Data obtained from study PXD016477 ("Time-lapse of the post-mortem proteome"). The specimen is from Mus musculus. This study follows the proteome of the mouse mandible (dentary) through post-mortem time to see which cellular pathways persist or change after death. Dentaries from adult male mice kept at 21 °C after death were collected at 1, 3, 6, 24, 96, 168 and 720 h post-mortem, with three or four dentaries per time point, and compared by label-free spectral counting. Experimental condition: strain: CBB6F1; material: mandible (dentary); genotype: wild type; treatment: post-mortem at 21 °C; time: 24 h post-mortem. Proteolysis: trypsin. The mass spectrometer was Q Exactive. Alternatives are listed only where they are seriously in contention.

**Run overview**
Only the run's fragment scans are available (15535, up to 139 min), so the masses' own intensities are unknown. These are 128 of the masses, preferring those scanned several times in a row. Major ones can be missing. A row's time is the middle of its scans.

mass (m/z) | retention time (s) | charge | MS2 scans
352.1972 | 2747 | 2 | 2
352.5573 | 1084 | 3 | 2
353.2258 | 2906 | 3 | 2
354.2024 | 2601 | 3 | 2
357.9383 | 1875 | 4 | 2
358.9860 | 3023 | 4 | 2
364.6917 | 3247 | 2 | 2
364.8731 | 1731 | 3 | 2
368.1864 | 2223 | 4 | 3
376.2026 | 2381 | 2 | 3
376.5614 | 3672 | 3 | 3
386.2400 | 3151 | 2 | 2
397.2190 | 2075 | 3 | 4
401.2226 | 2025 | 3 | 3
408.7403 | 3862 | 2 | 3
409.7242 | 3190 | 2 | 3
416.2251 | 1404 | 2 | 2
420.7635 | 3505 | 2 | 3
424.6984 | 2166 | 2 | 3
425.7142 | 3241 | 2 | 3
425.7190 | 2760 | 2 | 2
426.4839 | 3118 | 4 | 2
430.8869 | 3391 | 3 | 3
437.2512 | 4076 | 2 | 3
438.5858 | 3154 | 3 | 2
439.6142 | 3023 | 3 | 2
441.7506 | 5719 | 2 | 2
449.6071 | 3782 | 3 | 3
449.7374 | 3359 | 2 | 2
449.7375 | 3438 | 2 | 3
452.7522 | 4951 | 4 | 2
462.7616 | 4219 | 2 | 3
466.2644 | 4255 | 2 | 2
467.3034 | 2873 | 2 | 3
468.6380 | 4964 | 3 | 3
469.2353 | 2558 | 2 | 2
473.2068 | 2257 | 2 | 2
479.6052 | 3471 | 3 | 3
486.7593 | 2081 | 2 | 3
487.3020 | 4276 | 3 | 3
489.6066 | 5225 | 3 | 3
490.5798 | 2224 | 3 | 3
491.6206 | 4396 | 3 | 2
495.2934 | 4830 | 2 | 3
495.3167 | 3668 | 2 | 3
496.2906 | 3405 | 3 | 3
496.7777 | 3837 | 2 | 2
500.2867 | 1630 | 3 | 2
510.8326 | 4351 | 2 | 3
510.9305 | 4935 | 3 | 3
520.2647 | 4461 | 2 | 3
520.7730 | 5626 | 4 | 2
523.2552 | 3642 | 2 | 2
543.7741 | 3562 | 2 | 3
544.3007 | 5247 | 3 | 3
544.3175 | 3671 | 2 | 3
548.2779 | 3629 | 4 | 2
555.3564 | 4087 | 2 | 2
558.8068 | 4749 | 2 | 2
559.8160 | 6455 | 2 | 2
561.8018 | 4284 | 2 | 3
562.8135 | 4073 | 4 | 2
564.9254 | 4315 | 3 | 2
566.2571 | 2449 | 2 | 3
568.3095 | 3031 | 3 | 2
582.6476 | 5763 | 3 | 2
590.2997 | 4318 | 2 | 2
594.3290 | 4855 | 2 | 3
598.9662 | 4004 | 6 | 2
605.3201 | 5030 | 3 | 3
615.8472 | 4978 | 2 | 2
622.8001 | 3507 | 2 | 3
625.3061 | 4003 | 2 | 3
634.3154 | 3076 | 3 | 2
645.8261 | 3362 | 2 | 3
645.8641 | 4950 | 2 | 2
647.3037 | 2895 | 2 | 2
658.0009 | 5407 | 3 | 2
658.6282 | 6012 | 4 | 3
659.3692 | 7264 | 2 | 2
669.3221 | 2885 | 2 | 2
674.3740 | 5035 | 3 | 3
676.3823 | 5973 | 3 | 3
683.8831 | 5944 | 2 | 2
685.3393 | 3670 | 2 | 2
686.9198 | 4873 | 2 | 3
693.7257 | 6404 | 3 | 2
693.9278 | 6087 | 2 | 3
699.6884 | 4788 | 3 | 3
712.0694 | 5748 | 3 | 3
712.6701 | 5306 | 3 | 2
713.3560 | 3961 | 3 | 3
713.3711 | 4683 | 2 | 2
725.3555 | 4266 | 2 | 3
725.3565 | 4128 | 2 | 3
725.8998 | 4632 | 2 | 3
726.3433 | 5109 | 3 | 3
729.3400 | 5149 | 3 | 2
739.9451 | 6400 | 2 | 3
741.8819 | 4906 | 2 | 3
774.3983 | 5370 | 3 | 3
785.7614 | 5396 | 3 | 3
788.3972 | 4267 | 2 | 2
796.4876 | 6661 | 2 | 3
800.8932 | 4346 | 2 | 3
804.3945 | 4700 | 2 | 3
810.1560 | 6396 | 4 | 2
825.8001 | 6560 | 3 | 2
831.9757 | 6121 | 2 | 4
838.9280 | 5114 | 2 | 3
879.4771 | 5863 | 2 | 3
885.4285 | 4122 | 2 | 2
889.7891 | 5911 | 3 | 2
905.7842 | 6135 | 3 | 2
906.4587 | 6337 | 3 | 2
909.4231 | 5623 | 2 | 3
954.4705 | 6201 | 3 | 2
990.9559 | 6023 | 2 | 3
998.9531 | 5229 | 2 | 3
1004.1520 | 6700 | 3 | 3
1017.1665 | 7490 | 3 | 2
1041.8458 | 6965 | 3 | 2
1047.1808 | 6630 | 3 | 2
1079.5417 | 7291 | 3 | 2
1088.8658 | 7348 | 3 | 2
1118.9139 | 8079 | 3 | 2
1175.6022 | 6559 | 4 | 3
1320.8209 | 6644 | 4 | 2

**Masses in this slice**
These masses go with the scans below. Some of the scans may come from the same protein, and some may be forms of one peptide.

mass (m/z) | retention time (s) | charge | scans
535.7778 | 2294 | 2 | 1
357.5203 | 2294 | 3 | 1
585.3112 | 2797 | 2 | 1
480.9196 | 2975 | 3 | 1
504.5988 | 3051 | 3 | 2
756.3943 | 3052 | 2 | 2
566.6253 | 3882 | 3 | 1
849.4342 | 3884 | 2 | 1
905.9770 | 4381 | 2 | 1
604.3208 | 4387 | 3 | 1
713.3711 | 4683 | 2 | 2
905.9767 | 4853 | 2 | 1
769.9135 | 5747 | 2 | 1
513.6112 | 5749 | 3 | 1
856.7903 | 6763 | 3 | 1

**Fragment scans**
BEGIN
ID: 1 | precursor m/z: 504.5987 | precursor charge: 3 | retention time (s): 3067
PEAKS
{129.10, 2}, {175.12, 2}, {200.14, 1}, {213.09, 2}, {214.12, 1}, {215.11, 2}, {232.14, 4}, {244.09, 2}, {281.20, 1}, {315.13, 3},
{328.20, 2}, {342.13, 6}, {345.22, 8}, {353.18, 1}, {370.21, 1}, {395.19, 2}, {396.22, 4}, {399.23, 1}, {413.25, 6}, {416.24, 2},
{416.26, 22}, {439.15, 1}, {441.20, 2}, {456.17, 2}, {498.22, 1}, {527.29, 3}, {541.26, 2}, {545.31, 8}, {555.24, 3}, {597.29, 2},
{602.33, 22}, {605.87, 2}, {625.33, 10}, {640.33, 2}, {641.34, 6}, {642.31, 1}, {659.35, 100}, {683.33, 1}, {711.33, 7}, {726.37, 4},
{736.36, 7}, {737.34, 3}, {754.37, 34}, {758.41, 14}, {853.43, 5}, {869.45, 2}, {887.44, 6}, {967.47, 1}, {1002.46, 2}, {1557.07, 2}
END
Call: AKVNPDEVGGEALGR [98%]
From: Hemoglobin subunit beta-2 (Hbb-b2, P02089) (or a close relative)
Annotation:
- y7+, 659.35
- b7+, 754.37
- y6+, 602.33
- y4+, 416.26
- y8+, 758.41
- b6+, 625.33
- y5+, 545.31
- y3+, 345.22
- b7-H2O+, 736.36
- PDE internal, 342.13
- b4+, 413.25
- y7-H2O+, 641.34
- b4-NH3+, 396.22
- y2+, 232.14
- a7+, 726.37
- y5-H2O+, 527.29
- GGEA internal, 315.13
- PDEVGG internal, 555.24
- NPDE internal, 456.17
- y9-H2O+, 869.45
- y3-NH3+, 328.20
- y11-H2O++, 541.26
- PDEV internal, 441.20
- y1+, 175.12
- PD internal, 213.09
- GGE internal, 244.09
- y2-NH3+, 215.11
- y4-NH3+, 399.23
- b2+, 200.14
- b3-H2O+, 281.20
- PDEVG internal, 498.22
- VN internal, 214.12

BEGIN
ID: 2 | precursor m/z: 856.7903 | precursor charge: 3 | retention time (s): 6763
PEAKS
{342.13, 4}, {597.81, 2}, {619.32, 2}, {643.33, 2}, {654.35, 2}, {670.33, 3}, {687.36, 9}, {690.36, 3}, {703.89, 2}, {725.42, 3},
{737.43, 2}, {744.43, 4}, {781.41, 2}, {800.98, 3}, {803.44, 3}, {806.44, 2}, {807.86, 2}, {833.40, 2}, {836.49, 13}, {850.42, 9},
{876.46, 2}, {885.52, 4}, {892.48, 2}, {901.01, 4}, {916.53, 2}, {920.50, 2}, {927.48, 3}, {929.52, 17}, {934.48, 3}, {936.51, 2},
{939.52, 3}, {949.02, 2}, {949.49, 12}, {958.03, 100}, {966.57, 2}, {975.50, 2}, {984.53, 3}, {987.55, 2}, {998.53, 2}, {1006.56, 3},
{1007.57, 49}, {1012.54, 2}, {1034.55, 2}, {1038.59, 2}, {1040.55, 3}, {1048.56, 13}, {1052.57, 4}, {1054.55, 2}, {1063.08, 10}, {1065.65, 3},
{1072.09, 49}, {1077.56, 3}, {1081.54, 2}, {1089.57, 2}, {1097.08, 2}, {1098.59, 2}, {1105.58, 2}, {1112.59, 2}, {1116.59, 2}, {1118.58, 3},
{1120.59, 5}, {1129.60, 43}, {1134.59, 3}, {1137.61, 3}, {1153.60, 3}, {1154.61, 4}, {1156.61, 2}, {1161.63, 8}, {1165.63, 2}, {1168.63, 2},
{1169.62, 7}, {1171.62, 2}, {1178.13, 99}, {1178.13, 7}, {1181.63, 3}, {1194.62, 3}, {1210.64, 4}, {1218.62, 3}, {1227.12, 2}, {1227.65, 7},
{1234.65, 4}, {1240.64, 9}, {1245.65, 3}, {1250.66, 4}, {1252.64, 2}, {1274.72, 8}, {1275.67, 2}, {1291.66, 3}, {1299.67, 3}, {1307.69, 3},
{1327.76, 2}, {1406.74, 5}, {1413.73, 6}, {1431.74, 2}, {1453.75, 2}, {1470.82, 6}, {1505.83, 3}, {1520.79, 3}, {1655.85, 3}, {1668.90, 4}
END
Call: VNPDEVGGEALGRLLVVYPWTQR [99%]
From: Hemoglobin subunit beta-2 (Hbb-b2, P02089) (or a close relative)
Annotation:
- y17++, 958.03
- y21++, 1178.13
- y18++, 1007.57
- y19++, 1072.09
- y20++, 1129.60
- y16++, 929.52
- y14++, 836.49
- y8+, 1048.56
- y7+, 949.49
- y19-H2O++, 1063.08
- y5+, 687.36
- y6+, 850.42
- y10+, 1274.72
- y21-NH3++, 1169.62
- y12-NH3+, 1470.82
- y20-H2O++, 1120.59
- PDE internal, 342.13
- y15++, 901.01
- y12++, 744.43
- y13++, 800.98
- y5-NH3+, 670.33
- y6-NH3+, 833.40
- y17-H2O++, 949.02

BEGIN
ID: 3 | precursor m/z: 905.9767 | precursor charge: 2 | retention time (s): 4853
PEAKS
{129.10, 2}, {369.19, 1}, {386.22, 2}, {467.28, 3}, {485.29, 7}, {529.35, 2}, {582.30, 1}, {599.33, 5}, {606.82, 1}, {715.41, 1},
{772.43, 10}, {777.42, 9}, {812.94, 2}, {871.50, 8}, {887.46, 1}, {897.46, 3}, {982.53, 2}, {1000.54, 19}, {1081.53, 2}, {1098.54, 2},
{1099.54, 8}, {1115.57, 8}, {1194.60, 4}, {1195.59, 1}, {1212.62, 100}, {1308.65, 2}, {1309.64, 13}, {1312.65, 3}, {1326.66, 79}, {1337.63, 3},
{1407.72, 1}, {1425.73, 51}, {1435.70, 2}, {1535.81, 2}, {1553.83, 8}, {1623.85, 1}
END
Call: LWAKVNPDEVGGEALGR [60%]; else none of these [40%]
From: Hemoglobin subunit beta-2 (Hbb-b2, P02089) (or a close relative), if the peptide is right
Annotation:
- y11+, 1099.54
- y13+, 1312.65
- p-NH3++, 897.46
- y11-H2O+, 1081.53
- y12-H2O+, 1195.59
- y9+, 887.46

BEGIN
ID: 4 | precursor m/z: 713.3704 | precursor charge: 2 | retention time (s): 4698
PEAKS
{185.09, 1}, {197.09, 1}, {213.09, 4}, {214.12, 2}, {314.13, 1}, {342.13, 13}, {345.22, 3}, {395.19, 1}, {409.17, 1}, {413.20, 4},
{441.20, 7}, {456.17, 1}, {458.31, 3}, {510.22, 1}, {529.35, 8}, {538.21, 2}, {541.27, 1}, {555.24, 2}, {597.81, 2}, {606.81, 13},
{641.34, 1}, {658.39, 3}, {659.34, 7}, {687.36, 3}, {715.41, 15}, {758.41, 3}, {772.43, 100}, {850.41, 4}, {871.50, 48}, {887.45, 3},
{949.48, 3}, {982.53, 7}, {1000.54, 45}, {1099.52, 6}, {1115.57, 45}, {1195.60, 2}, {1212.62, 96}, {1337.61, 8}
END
Call: VNPDEVGGEALGRL [99%]
From: Hemoglobin subunit beta-2 (Hbb-b2, P02089) (or a close relative)
Annotation:
- y8+, 772.43
- y12+, 1212.62
- y9+, 871.50
- y10+, 1000.54
- y11+, 1115.57
- y7+, 715.41
- PDE internal, 342.13
- y12++, 606.81
- y5+, 529.35
- y10-H2O+, 982.53
- PDEV internal, 441.20
- PD internal, 213.09
- y3+, 345.22
- y6+, 658.39
- y4+, 458.31
- b2+, 214.12
- y12-H2O++, 597.81
- b5-NH3+, 538.21
- b5+, 555.24
- y12-NH3+, 1195.60
- NPDE internal, 456.17
- b4-NH3+, 409.17
- b2-NH3+, 197.09
- PD-CO internal, 185.09

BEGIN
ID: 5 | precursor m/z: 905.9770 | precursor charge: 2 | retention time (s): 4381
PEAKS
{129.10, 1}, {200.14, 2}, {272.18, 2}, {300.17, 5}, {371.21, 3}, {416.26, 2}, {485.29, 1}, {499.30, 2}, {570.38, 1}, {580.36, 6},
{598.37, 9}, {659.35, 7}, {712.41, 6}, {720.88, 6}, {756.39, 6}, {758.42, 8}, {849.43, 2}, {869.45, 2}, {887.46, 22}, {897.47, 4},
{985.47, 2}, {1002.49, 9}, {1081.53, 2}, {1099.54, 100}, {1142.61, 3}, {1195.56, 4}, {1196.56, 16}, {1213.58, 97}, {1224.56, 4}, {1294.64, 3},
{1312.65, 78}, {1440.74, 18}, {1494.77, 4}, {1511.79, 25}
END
Against scan 1, the neutral mass is about 299.17 Da heavier. Recurring here: that scan's y4+, y7+ and y8+. Shifted by that mass: scan 1's b2+ to 499.30 (b4+ here), b4+ to 712.41 (b6+ here).
Call: LWAKVNPDEVGGEALGR [99%]
From: Hemoglobin subunit beta-2 (Hbb-b2, P02089) (or a close relative)
Annotation:
- y11+, 1099.54
- y12+, 1213.58
- y13+, 1312.65
- y15+, 1511.79
- y9+, 887.46
- y14+, 1440.74
- y12-NH3+, 1196.56
- b5+, 598.37
- y10+, 1002.49
- y8+, 758.42
- y7+, 659.35
- y14++, 720.88
- y15++, 756.39
- b6+, 712.41
- b5-H2O+, 580.36
- b2+, 300.17
- p-NH3++, 897.47
- y12-H2O+, 1195.56
- y15-NH3+, 1494.77
- y13-H2O+, 1294.64
- b3+, 371.21
- AK internal, 200.14
- y9-H2O+, 869.45
- a2+, 272.18
- y16++, 849.43
- y4+, 416.26
- y11-H2O+, 1081.53
- b4+, 499.30
- a5+, 570.38
- WAKV internal, 485.29

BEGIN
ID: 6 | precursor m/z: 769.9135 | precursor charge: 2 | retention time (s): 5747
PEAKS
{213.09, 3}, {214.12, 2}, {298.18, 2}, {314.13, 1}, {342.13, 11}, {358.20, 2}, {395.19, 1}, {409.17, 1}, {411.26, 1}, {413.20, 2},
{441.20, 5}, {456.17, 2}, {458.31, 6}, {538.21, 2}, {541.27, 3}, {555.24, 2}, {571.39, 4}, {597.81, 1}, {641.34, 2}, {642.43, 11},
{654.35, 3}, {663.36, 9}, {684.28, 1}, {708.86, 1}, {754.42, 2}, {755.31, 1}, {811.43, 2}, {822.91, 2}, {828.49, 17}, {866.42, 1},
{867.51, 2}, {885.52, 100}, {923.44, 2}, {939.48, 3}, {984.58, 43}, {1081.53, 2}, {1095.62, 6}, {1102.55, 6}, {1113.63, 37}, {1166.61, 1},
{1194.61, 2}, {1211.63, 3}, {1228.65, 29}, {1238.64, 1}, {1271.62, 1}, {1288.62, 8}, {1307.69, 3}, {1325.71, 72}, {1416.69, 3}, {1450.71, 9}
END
Relative to scan 4, the neutral mass is about 113.09 Da heavier. The peaks in common include scan 4's b2+ and b5+. Moved by the same mass: scan 4's y3+ to 458.31 (y4+ here), y4+ to 571.39 (y5+ here), y5+ to 642.43 (y6+ here), y7+ to 828.49 (y8+ here), y8+ to 885.52 (y9+ here).
Call: VNPDEVGGEALGRLL [99%]
From: Hemoglobin subunit beta-2 (Hbb-b2, P02089) (or a close relative)
Annotation:
- y9+, 885.52
- y13+, 1325.71
- y10+, 984.58
- y11+, 1113.63
- y12+, 1228.65
- y8+, 828.49
- PDE internal, 342.13
- y6+, 642.43
- y13++, 663.36
- y11-H2O+, 1095.62
- y4+, 458.31
- PDEV internal, 441.20
- y5+, 571.39
- y13-H2O+, 1307.69
- y12-NH3+, 1211.63
- PD internal, 213.09
- y13-H2O++, 654.35
- b5-NH3+, 538.21
- b5+, 555.24
- NPDE internal, 456.17
- y9-H2O+, 867.51
- b2+, 214.12
- b4-NH3+, 409.17

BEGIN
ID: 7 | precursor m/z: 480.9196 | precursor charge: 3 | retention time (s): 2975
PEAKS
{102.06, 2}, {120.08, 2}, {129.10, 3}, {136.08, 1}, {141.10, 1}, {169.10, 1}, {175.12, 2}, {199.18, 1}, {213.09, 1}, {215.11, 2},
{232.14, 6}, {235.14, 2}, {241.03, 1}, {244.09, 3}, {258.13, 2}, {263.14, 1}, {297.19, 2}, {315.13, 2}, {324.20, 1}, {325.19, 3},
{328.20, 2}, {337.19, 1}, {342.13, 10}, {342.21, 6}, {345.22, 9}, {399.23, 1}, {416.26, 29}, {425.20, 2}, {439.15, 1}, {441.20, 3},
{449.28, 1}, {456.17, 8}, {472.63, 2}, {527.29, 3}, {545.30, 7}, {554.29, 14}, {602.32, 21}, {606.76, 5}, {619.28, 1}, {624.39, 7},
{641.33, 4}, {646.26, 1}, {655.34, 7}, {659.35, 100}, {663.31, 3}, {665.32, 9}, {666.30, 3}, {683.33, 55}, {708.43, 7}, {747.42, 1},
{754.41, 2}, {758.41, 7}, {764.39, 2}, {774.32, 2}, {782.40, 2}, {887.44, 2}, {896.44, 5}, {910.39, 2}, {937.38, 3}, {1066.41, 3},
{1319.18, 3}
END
Against scan 1, this peptide measures about 71.04 Da lighter. The peaks in common include that scan's y1+, y2+, y3+, y4+, y5+, y6+, y7+ and y8+. Moved by the same mass: scan 1's b4+ to 342.21 (b3+ here), b6+ to 554.29 (b5+ here), b7+ to 683.33 (b6+ here).
Call: KVNPDEVGGEALGR [99%]
From: Hemoglobin subunit beta-2 (Hbb-b2, P02089) (or a close relative)
Annotation:
- y7+, 659.35
- b6+, 683.33
- y4+, 416.26
- y6+, 602.32
- b5+, 554.29
- PDE internal, 342.13
- y3+, 345.22
- b6-H2O+, 665.32
- NPDE internal, 456.17
- a6+, 655.34
- y8+, 758.41
- y5+, 545.30
- b3+, 342.21
- y2+, 232.14
- b9+, 896.44
- y7-H2O+, 641.33
- y5-H2O+, 527.29
- b3-NH3+, 325.19
- PDEV internal, 441.20
- GGE internal, 244.09
- b7+, 782.40
- GGEA internal, 315.13
- a7+, 754.41
- y3-NH3+, 328.20
- y1+, 175.12
- y2-NH3+, 215.11
- b7-H2O+, 764.39
- imm E, 102.06
- b3-H2O+, 324.20
- PD internal, 213.09
- y4-NH3+, 399.23

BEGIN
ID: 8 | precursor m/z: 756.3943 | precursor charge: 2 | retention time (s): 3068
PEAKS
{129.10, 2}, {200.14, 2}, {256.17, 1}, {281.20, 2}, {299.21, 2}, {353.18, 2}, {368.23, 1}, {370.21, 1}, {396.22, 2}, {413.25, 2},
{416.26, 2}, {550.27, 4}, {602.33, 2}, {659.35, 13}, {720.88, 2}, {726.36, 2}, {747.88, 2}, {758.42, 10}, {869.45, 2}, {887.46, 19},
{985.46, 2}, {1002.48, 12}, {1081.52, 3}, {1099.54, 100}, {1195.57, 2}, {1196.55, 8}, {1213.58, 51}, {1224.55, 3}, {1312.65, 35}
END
Same neutral mass as scan 1, at another charge and at about the same time. The peaks in common include scan 1's b2+, b4+, y4+, y6+, y7+ and y8+.
Call: AKVNPDEVGGEALGR [99%]
From: Hemoglobin subunit beta-2 (Hbb-b2, P02089) (or a close relative)
Annotation:
- y11+, 1099.54
- y12+, 1213.58
- y13+, 1312.65
- y9+, 887.46
- y7+, 659.35
- y10+, 1002.48
- y8+, 758.42
- y12-NH3+, 1196.55
- y11++, 550.27
- y11-H2O+, 1081.52
- y14++, 720.88
- y9-H2O+, 869.45
- b2+, 200.14
- b3+, 299.21
- y6+, 602.33
- b3-H2O+, 281.20
- y4+, 416.26
- p-NH3++, 747.88
- y10-NH3+, 985.46
- b4+, 413.25
- b4-NH3+, 396.22
- y12-H2O+, 1195.57

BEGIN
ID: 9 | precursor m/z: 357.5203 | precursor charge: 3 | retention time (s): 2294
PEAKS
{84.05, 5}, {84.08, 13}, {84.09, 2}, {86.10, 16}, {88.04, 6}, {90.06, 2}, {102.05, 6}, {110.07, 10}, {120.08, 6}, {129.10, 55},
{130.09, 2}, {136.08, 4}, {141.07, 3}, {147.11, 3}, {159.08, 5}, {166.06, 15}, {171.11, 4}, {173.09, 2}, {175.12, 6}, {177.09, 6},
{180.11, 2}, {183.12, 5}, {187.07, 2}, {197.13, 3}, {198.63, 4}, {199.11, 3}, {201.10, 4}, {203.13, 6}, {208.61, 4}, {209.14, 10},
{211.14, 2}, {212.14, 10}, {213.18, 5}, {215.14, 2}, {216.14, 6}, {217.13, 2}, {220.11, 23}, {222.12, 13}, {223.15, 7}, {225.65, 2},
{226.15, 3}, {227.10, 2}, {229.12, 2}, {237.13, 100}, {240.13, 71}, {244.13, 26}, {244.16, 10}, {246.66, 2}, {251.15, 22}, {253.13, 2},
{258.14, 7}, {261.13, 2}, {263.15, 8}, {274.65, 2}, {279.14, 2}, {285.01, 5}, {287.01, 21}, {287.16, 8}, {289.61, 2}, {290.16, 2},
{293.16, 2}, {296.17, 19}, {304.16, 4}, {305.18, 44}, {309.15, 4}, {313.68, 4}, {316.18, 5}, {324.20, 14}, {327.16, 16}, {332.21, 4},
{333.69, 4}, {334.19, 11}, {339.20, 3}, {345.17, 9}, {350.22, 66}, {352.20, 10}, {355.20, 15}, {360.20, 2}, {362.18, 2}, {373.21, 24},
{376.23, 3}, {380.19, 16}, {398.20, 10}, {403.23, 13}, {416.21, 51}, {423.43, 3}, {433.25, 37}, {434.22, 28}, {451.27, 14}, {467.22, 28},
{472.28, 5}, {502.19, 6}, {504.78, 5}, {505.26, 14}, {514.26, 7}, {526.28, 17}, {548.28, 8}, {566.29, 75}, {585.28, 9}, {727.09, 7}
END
Call: VHLTDAEKSA [99%]
From: Hemoglobin subunit beta-2 (Hbb-b2, P02089) (or a close relative)
Annotation:
- b2+, 237.13
- b5+, 566.29
- EK-H2O internal, 240.13
- b3+, 350.22
- y4-H2O+, 416.21
- y3+, 305.18
- b4-H2O+, 433.25
- HLTD internal, 467.22
- y5-H2O++, 244.13
- HL internal, 251.15
- EKS-H2O internal, 327.16
- imm L/I, 86.10
- b4+, 451.27
- y5+, 505.26
- HLT-H2O internal, 334.19
- imm H, 110.07
- a2+, 209.14
- HLT internal, 352.20
- EKS internal, 345.17
- b5-H2O+, 548.28
- EK internal, 258.14
- HL-CO internal, 223.15
- y2+, 177.09
- imm D, 88.04
- imm E, 102.05
- y2-H2O+, 159.08
- y4-H2O++, 208.61
- b3-H2O+, 332.21
- LT-H2O internal, 197.13
- DA internal, 187.07
- y1+, 90.06
- b4-H2O++, 217.13
- y5++, 253.13
- b5-H2O++, 274.65
- LT internal, 215.14

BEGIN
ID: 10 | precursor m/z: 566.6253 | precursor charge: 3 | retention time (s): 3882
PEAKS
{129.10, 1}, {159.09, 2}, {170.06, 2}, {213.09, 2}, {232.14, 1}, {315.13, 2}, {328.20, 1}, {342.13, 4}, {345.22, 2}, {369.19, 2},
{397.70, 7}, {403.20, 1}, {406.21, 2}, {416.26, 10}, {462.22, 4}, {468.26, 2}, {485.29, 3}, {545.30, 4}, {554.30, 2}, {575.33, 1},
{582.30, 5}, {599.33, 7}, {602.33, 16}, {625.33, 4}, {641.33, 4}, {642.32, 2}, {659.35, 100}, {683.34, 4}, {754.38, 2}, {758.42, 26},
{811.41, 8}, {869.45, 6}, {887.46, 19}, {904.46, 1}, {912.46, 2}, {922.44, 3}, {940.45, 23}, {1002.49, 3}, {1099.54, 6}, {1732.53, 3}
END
Compared with scan 5, the neutral mass is about 113.09 Da lighter. Recurring here: that scan's y4+, y7+, y8+, y9+, y10+ and y11+. Moved by the same mass: scan 5's b5+ to 485.29 (b4+ here), b6+ to 599.33 (b5+ here).
Call: WAKVNPDEVGGEALGR [99%]
From: Hemoglobin subunit beta-2 (Hbb-b2, P02089) (or a close relative)
Annotation:
- y7+, 659.35
- y8+, 758.42
- b8+, 940.45
- y9+, 887.46
- y6+, 602.33
- y4+, 416.26
- b7+, 811.41
- b5+, 599.33
- b7-NH3++, 397.70
- y11+, 1099.54
- y9-H2O+, 869.45
- b5-NH3+, 582.30
- PDE internal, 342.13
- y5+, 545.30
- y7-H2O+, 641.33
- b8-NH3++, 462.22
- y10+, 1002.49
- b4+, 485.29
- b8-H2O+, 922.44
- imm W, 159.09
- y3+, 345.22
- GGEA internal, 315.13
- a8+, 912.46
- b4-NH3+, 468.26
- y7-NH3+, 642.32
- PD internal, 213.09
- b3-NH3+, 369.19
- b7++, 406.21
- y2+, 232.14
- y3-NH3+, 328.20

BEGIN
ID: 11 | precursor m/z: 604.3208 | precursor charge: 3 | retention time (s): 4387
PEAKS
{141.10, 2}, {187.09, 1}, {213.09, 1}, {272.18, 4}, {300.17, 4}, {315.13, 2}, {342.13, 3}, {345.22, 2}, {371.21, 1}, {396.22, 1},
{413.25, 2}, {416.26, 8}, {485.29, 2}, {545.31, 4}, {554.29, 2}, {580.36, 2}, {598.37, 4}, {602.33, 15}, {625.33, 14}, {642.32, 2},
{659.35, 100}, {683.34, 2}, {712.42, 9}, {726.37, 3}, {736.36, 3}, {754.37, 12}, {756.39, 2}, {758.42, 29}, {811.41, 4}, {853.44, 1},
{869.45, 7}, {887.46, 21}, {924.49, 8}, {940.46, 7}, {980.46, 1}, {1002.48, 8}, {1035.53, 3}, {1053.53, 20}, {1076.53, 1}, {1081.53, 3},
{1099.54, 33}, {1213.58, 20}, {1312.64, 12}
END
Same neutral mass as scan 5, at another charge and at about the same time. The peaks in common include scan 5's y7+, y8+, y9+, y10+, y11+, y12+, y13+ and y15++.
Call: LWAKVNPDEVGGEALGR [99%]
From: Hemoglobin subunit beta-2 (Hbb-b2, P02089) (or a close relative)
Annotation:
- y7+, 659.35
- y11+, 1099.54
- y8+, 758.42
- y9+, 887.46
- y12+, 1213.58
- b9+, 1053.53
- y6+, 602.33
- y13+, 1312.64
- b6+, 712.42
- y10+, 1002.48
- y4+, 416.26
- b8+, 924.49
- y9-H2O+, 869.45
- b2+, 300.17
- a2+, 272.18
- b5+, 598.37
- y5+, 545.31
- PDE internal, 342.13
- y11-H2O+, 1081.53
- b9-H2O+, 1035.53
- y15++, 756.39
- GGEA internal, 315.13
- b5-H2O+, 580.36
- y7-NH3+, 642.32
- AKVN internal, 413.25
- WAKV internal, 485.29
- y3+, 345.22
- b3+, 371.21
- PD internal, 213.09

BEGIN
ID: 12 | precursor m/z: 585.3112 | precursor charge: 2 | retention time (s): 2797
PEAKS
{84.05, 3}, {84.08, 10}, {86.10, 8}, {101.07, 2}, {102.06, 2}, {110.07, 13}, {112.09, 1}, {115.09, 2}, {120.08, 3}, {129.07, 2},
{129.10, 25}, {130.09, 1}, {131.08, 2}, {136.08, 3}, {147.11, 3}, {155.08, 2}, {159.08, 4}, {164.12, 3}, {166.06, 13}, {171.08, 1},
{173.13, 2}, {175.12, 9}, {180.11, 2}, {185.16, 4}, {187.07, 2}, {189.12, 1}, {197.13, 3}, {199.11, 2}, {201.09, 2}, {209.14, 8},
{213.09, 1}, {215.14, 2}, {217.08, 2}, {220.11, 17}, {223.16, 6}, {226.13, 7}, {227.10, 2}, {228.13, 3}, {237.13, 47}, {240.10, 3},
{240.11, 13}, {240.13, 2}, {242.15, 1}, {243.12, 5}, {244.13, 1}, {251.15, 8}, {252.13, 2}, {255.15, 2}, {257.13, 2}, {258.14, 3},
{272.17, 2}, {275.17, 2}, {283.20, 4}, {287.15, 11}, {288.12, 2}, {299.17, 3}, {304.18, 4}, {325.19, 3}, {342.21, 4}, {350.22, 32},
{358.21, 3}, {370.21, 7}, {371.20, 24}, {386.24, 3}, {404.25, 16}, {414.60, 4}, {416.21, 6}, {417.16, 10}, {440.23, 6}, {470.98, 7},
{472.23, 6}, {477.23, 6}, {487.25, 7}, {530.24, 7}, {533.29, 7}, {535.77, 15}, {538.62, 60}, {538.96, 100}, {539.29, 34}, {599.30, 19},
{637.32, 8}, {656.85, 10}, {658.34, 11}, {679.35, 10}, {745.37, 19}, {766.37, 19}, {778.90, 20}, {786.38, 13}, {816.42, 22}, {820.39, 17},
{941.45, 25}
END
Compared with scan 9, this peptide measures about 99.07 Da heavier. Shared peaks include that scan's b2+ and b3+. Shifted by that mass: scan 9's y1+ to 189.12 (y2+ here), y3+ to 404.25 (y4+ here).
Call: VHLTDAEKSAV [99%]
From: Hemoglobin subunit beta-2 (Hbb-b2, P02089) (or a close relative)
Annotation:
- b2+, 237.13
- b3+, 350.22
- b7+, 766.37
- y8+, 820.39
- y4+, 404.25
- y10++, 535.77
- imm H, 110.07
- TDAE internal, 417.16
- imm K-NH3, 84.08
- imm L/I, 86.10
- a2+, 209.14
- b6+, 637.32
- y5+, 533.29
- y3-H2O+, 258.14
- y4-H2O+, 386.24
- imm E-H2O, 84.05
- TDA internal, 288.12
- imm E, 102.06
- y2+, 189.12

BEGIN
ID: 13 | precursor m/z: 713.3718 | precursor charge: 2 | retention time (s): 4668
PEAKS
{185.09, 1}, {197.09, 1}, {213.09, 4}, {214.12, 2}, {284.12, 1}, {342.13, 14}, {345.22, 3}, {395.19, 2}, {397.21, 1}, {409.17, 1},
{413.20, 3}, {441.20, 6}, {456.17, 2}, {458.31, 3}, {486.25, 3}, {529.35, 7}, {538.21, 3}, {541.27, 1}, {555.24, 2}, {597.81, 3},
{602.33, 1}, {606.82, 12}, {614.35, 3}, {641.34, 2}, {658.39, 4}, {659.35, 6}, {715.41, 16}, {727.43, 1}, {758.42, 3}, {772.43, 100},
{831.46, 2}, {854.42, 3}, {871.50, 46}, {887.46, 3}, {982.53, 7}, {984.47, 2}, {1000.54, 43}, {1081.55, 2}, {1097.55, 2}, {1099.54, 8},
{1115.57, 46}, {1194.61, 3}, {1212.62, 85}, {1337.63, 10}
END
Same precursor as scan 4. The peaks in common include scan 4's y6+, y7+, y8+, y9+, y10+, y11+, y12+ and y12++.
Call: VNPDEVGGEALGRL [99%]
From: Hemoglobin subunit beta-2 (Hbb-b2, P02089) (or a close relative)
Annotation:
- y8+, 772.43
- y12+, 1212.62
- y9+, 871.50
- y11+, 1115.57
- y10+, 1000.54
- y7+, 715.41
- PDE internal, 342.13
- y12++, 606.82
- y10-H2O+, 982.53
- y5+, 529.35
- PDEV internal, 441.20
- PD internal, 213.09
- y6+, 658.39
- y12-H2O+, 1194.61
- y3+, 345.22
- y4+, 458.31
- b5-NH3+, 538.21
- y12-H2O++, 597.81
- y11-H2O+, 1097.55
- b5+, 555.24
- b2+, 214.12
- NPDE internal, 456.17
- b4-NH3+, 409.17
- b2-NH3+, 197.09
- PD-CO internal, 185.09

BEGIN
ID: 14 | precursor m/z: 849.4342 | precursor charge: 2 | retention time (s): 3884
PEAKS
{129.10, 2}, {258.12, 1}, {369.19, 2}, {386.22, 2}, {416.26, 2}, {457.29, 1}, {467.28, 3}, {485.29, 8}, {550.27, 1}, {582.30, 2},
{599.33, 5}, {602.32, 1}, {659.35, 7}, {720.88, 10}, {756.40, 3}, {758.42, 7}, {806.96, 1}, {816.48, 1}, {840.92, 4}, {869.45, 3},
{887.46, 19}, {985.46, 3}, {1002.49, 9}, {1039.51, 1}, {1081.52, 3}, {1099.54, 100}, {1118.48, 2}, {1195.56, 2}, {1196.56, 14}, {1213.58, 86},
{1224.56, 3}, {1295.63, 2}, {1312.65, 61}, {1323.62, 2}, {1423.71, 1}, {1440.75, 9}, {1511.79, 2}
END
The same neutral mass as scan 10, in a different charge state and at about the same time. The peaks in common include scan 10's b5+, y4+, y6+, y7+, y8+, y9+, y10+ and y11+.
Call: WAKVNPDEVGGEALGR [99%]
From: Hemoglobin subunit beta-2 (Hbb-b2, P02089) (or a close relative)
Annotation:
- y11+, 1099.54
- y12+, 1213.58
- y13+, 1312.65
- y9+, 887.46
- y12-NH3+, 1196.56
- y14++, 720.88
- y10+, 1002.49
- y14+, 1440.75
- b4+, 485.29
- y7+, 659.35
- y8+, 758.42
- b5+, 599.33
- p-NH3++, 840.92
- b4-H2O+, 467.28
- y11-H2O+, 1081.52
- y10-NH3+, 985.46
- y15++, 756.40
- y9-H2O+, 869.45
- y4+, 416.26
- y12-H2O+, 1195.56
- y13-NH3+, 1295.63
- b3+, 386.22
- b3-NH3+, 369.19
- b5-NH3+, 582.30
- y15+, 1511.79
- y11++, 550.27
- y6+, 602.32
- y14-NH3+, 1423.71
- b2+, 258.12
- a4+, 457.29

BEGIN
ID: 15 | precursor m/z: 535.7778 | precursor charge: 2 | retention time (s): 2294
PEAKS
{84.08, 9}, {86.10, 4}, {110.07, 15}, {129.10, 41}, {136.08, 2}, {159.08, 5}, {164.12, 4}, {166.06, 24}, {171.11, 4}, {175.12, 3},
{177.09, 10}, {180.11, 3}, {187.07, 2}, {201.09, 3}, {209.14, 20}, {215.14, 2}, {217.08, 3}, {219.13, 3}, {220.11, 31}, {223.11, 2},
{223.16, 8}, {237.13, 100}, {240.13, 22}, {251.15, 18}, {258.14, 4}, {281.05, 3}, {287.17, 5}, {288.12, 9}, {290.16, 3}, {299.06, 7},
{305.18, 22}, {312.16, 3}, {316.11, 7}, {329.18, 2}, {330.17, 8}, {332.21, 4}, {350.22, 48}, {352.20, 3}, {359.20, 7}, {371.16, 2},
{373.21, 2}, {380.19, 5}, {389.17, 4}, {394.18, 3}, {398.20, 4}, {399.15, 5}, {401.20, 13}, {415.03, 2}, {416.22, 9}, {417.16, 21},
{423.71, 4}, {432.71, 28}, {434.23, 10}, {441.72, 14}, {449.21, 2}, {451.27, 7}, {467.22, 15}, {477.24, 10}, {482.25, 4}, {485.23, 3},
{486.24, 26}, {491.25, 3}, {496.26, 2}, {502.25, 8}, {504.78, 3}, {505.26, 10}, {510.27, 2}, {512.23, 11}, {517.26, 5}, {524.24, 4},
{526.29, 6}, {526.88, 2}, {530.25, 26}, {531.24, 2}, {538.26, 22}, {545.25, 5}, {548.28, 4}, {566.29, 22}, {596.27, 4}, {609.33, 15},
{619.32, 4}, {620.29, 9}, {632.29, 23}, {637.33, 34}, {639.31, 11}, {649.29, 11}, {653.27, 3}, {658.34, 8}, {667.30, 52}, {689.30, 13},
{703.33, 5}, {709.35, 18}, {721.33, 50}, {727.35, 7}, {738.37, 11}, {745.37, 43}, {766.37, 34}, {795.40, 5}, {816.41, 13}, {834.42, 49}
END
The same neutral mass as scan 9, in a different charge state and at about the same time. The peaks in common include that scan's b2+, b3+, b4+, b5+, y2+, y3+ and y5+.
Call: VHLTDAEKSA [99%]
From: Hemoglobin subunit beta-2 (Hbb-b2, P02089) (or a close relative)
Annotation:
- b2+, 237.13
- y7+, 721.33
- y8+, 834.42
- b3+, 350.22
- b6+, 637.33
- b7+, 766.37
- y9++, 486.24
- y3+, 305.18
- EK-H2O internal, 240.13
- b5+, 566.29
- TDAE internal, 417.16
- a2+, 209.14
- HL internal, 251.15
- a6+, 609.33
- HLTD internal, 467.22
- imm H, 110.07
- y8-H2O+, 816.41
- LTDA internal, 401.20
- y9-H2O++, 477.24
- y5+, 505.26
- y4+, 434.23
- y2+, 177.09
- y6+, 620.29
- TDA internal, 288.12
- imm K-NH3, 84.08
- y4-H2O+, 416.22
- HL-CO internal, 223.16
- LTD internal, 330.17
- DAE internal, 316.11
- b4+, 451.27
- y2-H2O+, 159.08
- y7-H2O+, 703.33
- y3-H2O+, 287.17
- b3-H2O+, 332.21
- b6-H2O+, 619.32
- b9-H2O++, 482.25
- EK internal, 258.14
- b5-H2O+, 548.28
- imm L/I, 86.10
- LTD-H2O internal, 312.16
- TD internal, 217.08
- AE internal, 201.09
- b9++, 491.25
- HLT internal, 352.20
- DA internal, 187.07
- AEK internal, 329.18
- LT internal, 215.14

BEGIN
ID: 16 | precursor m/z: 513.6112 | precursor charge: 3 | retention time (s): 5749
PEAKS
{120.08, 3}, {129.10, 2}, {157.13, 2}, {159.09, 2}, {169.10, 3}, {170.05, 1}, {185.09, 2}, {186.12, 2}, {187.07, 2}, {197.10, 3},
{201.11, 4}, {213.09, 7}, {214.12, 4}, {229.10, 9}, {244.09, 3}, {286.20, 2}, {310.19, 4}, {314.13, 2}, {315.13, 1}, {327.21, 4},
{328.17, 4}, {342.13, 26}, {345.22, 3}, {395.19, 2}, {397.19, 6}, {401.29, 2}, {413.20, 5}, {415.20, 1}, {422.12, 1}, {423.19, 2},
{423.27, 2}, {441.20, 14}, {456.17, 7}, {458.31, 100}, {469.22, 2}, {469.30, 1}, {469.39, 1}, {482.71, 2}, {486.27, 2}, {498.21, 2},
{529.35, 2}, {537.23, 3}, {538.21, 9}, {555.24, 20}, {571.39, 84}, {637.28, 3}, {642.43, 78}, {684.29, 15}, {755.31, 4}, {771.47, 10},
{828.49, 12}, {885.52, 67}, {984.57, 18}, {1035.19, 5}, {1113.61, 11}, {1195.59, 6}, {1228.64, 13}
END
The same neutral mass as scan 6, in a different charge state and at about the same time. Recurring here: that scan's y4+, y5+, y6+, y8+, y9+, y10+, y11+ and y12+.
Call: VNPDEVGGEALGRLL [99%]
From: Hemoglobin subunit beta-2 (Hbb-b2, P02089) (or a close relative)
Annotation:
- y4+, 458.31
- y5+, 571.39
- y6+, 642.43
- y9+, 885.52
- PDE internal, 342.13
- b5+, 555.24
- y10+, 984.57
- PDEV internal, 441.20
- y12+, 1228.64
- y8+, 828.49
- y11+, 1113.61
- y7+, 771.47
- b5-NH3+, 538.21
- NPDE internal, 456.17
- PD internal, 213.09
- b2+, 214.12
- LGR internal, 327.21
- GGE internal, 244.09
- b5-H2O+, 537.23
- b6-NH3+, 637.28
- GE internal, 187.07
- y3+, 401.29
- y5++, 286.20
- a2+, 186.12
- PD-CO internal, 185.09
- GGEA internal, 315.13

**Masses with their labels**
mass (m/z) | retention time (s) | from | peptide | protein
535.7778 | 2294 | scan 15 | VHLTDAEKSA | Hbb-b2 (or a close relative)
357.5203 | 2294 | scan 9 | VHLTDAEKSA | Hbb-b2 (or a close relative)
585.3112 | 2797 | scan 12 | VHLTDAEKSAV | Hbb-b2 (or a close relative)
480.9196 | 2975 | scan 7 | KVNPDEVGGEALGR | Hbb-b2 (or a close relative)
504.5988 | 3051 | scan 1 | AKVNPDEVGGEALGR | Hbb-b2 (or a close relative)
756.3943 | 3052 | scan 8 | AKVNPDEVGGEALGR | Hbb-b2 (or a close relative)
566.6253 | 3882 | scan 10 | WAKVNPDEVGGEALGR | Hbb-b2 (or a close relative)
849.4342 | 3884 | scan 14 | WAKVNPDEVGGEALGR | Hbb-b2 (or a close relative)
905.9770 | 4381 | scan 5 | LWAKVNPDEVGGEALGR | Hbb-b2 (or a close relative)
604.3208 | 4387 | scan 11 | LWAKVNPDEVGGEALGR | Hbb-b2 (or a close relative)
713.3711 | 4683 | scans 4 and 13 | VNPDEVGGEALGRL | Hbb-b2 (or a close relative)
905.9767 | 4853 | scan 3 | LWAKVNPDEVGGEALGR (uncertain) | Hbb-b2 (or a close relative), if the peptide is right
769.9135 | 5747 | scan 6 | VNPDEVGGEALGRLL | Hbb-b2 (or a close relative)
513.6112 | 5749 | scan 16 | VNPDEVGGEALGRLL | Hbb-b2 (or a close relative)
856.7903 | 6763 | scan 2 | VNPDEVGGEALGRLLVVYPWTQR | Hbb-b2 (or a close relative)

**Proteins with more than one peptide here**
- Scans 1, 2, 4, 5, 6, 7, 8, 9, 10, 11, 12, 13, 14, 15 and 16: 9 peptides of Hemoglobin subunit beta-2 (Hbb-b2, P02089). These scans cover residues 2-12 and 15-41 of its 147 residues. Scan 3 may belong here too.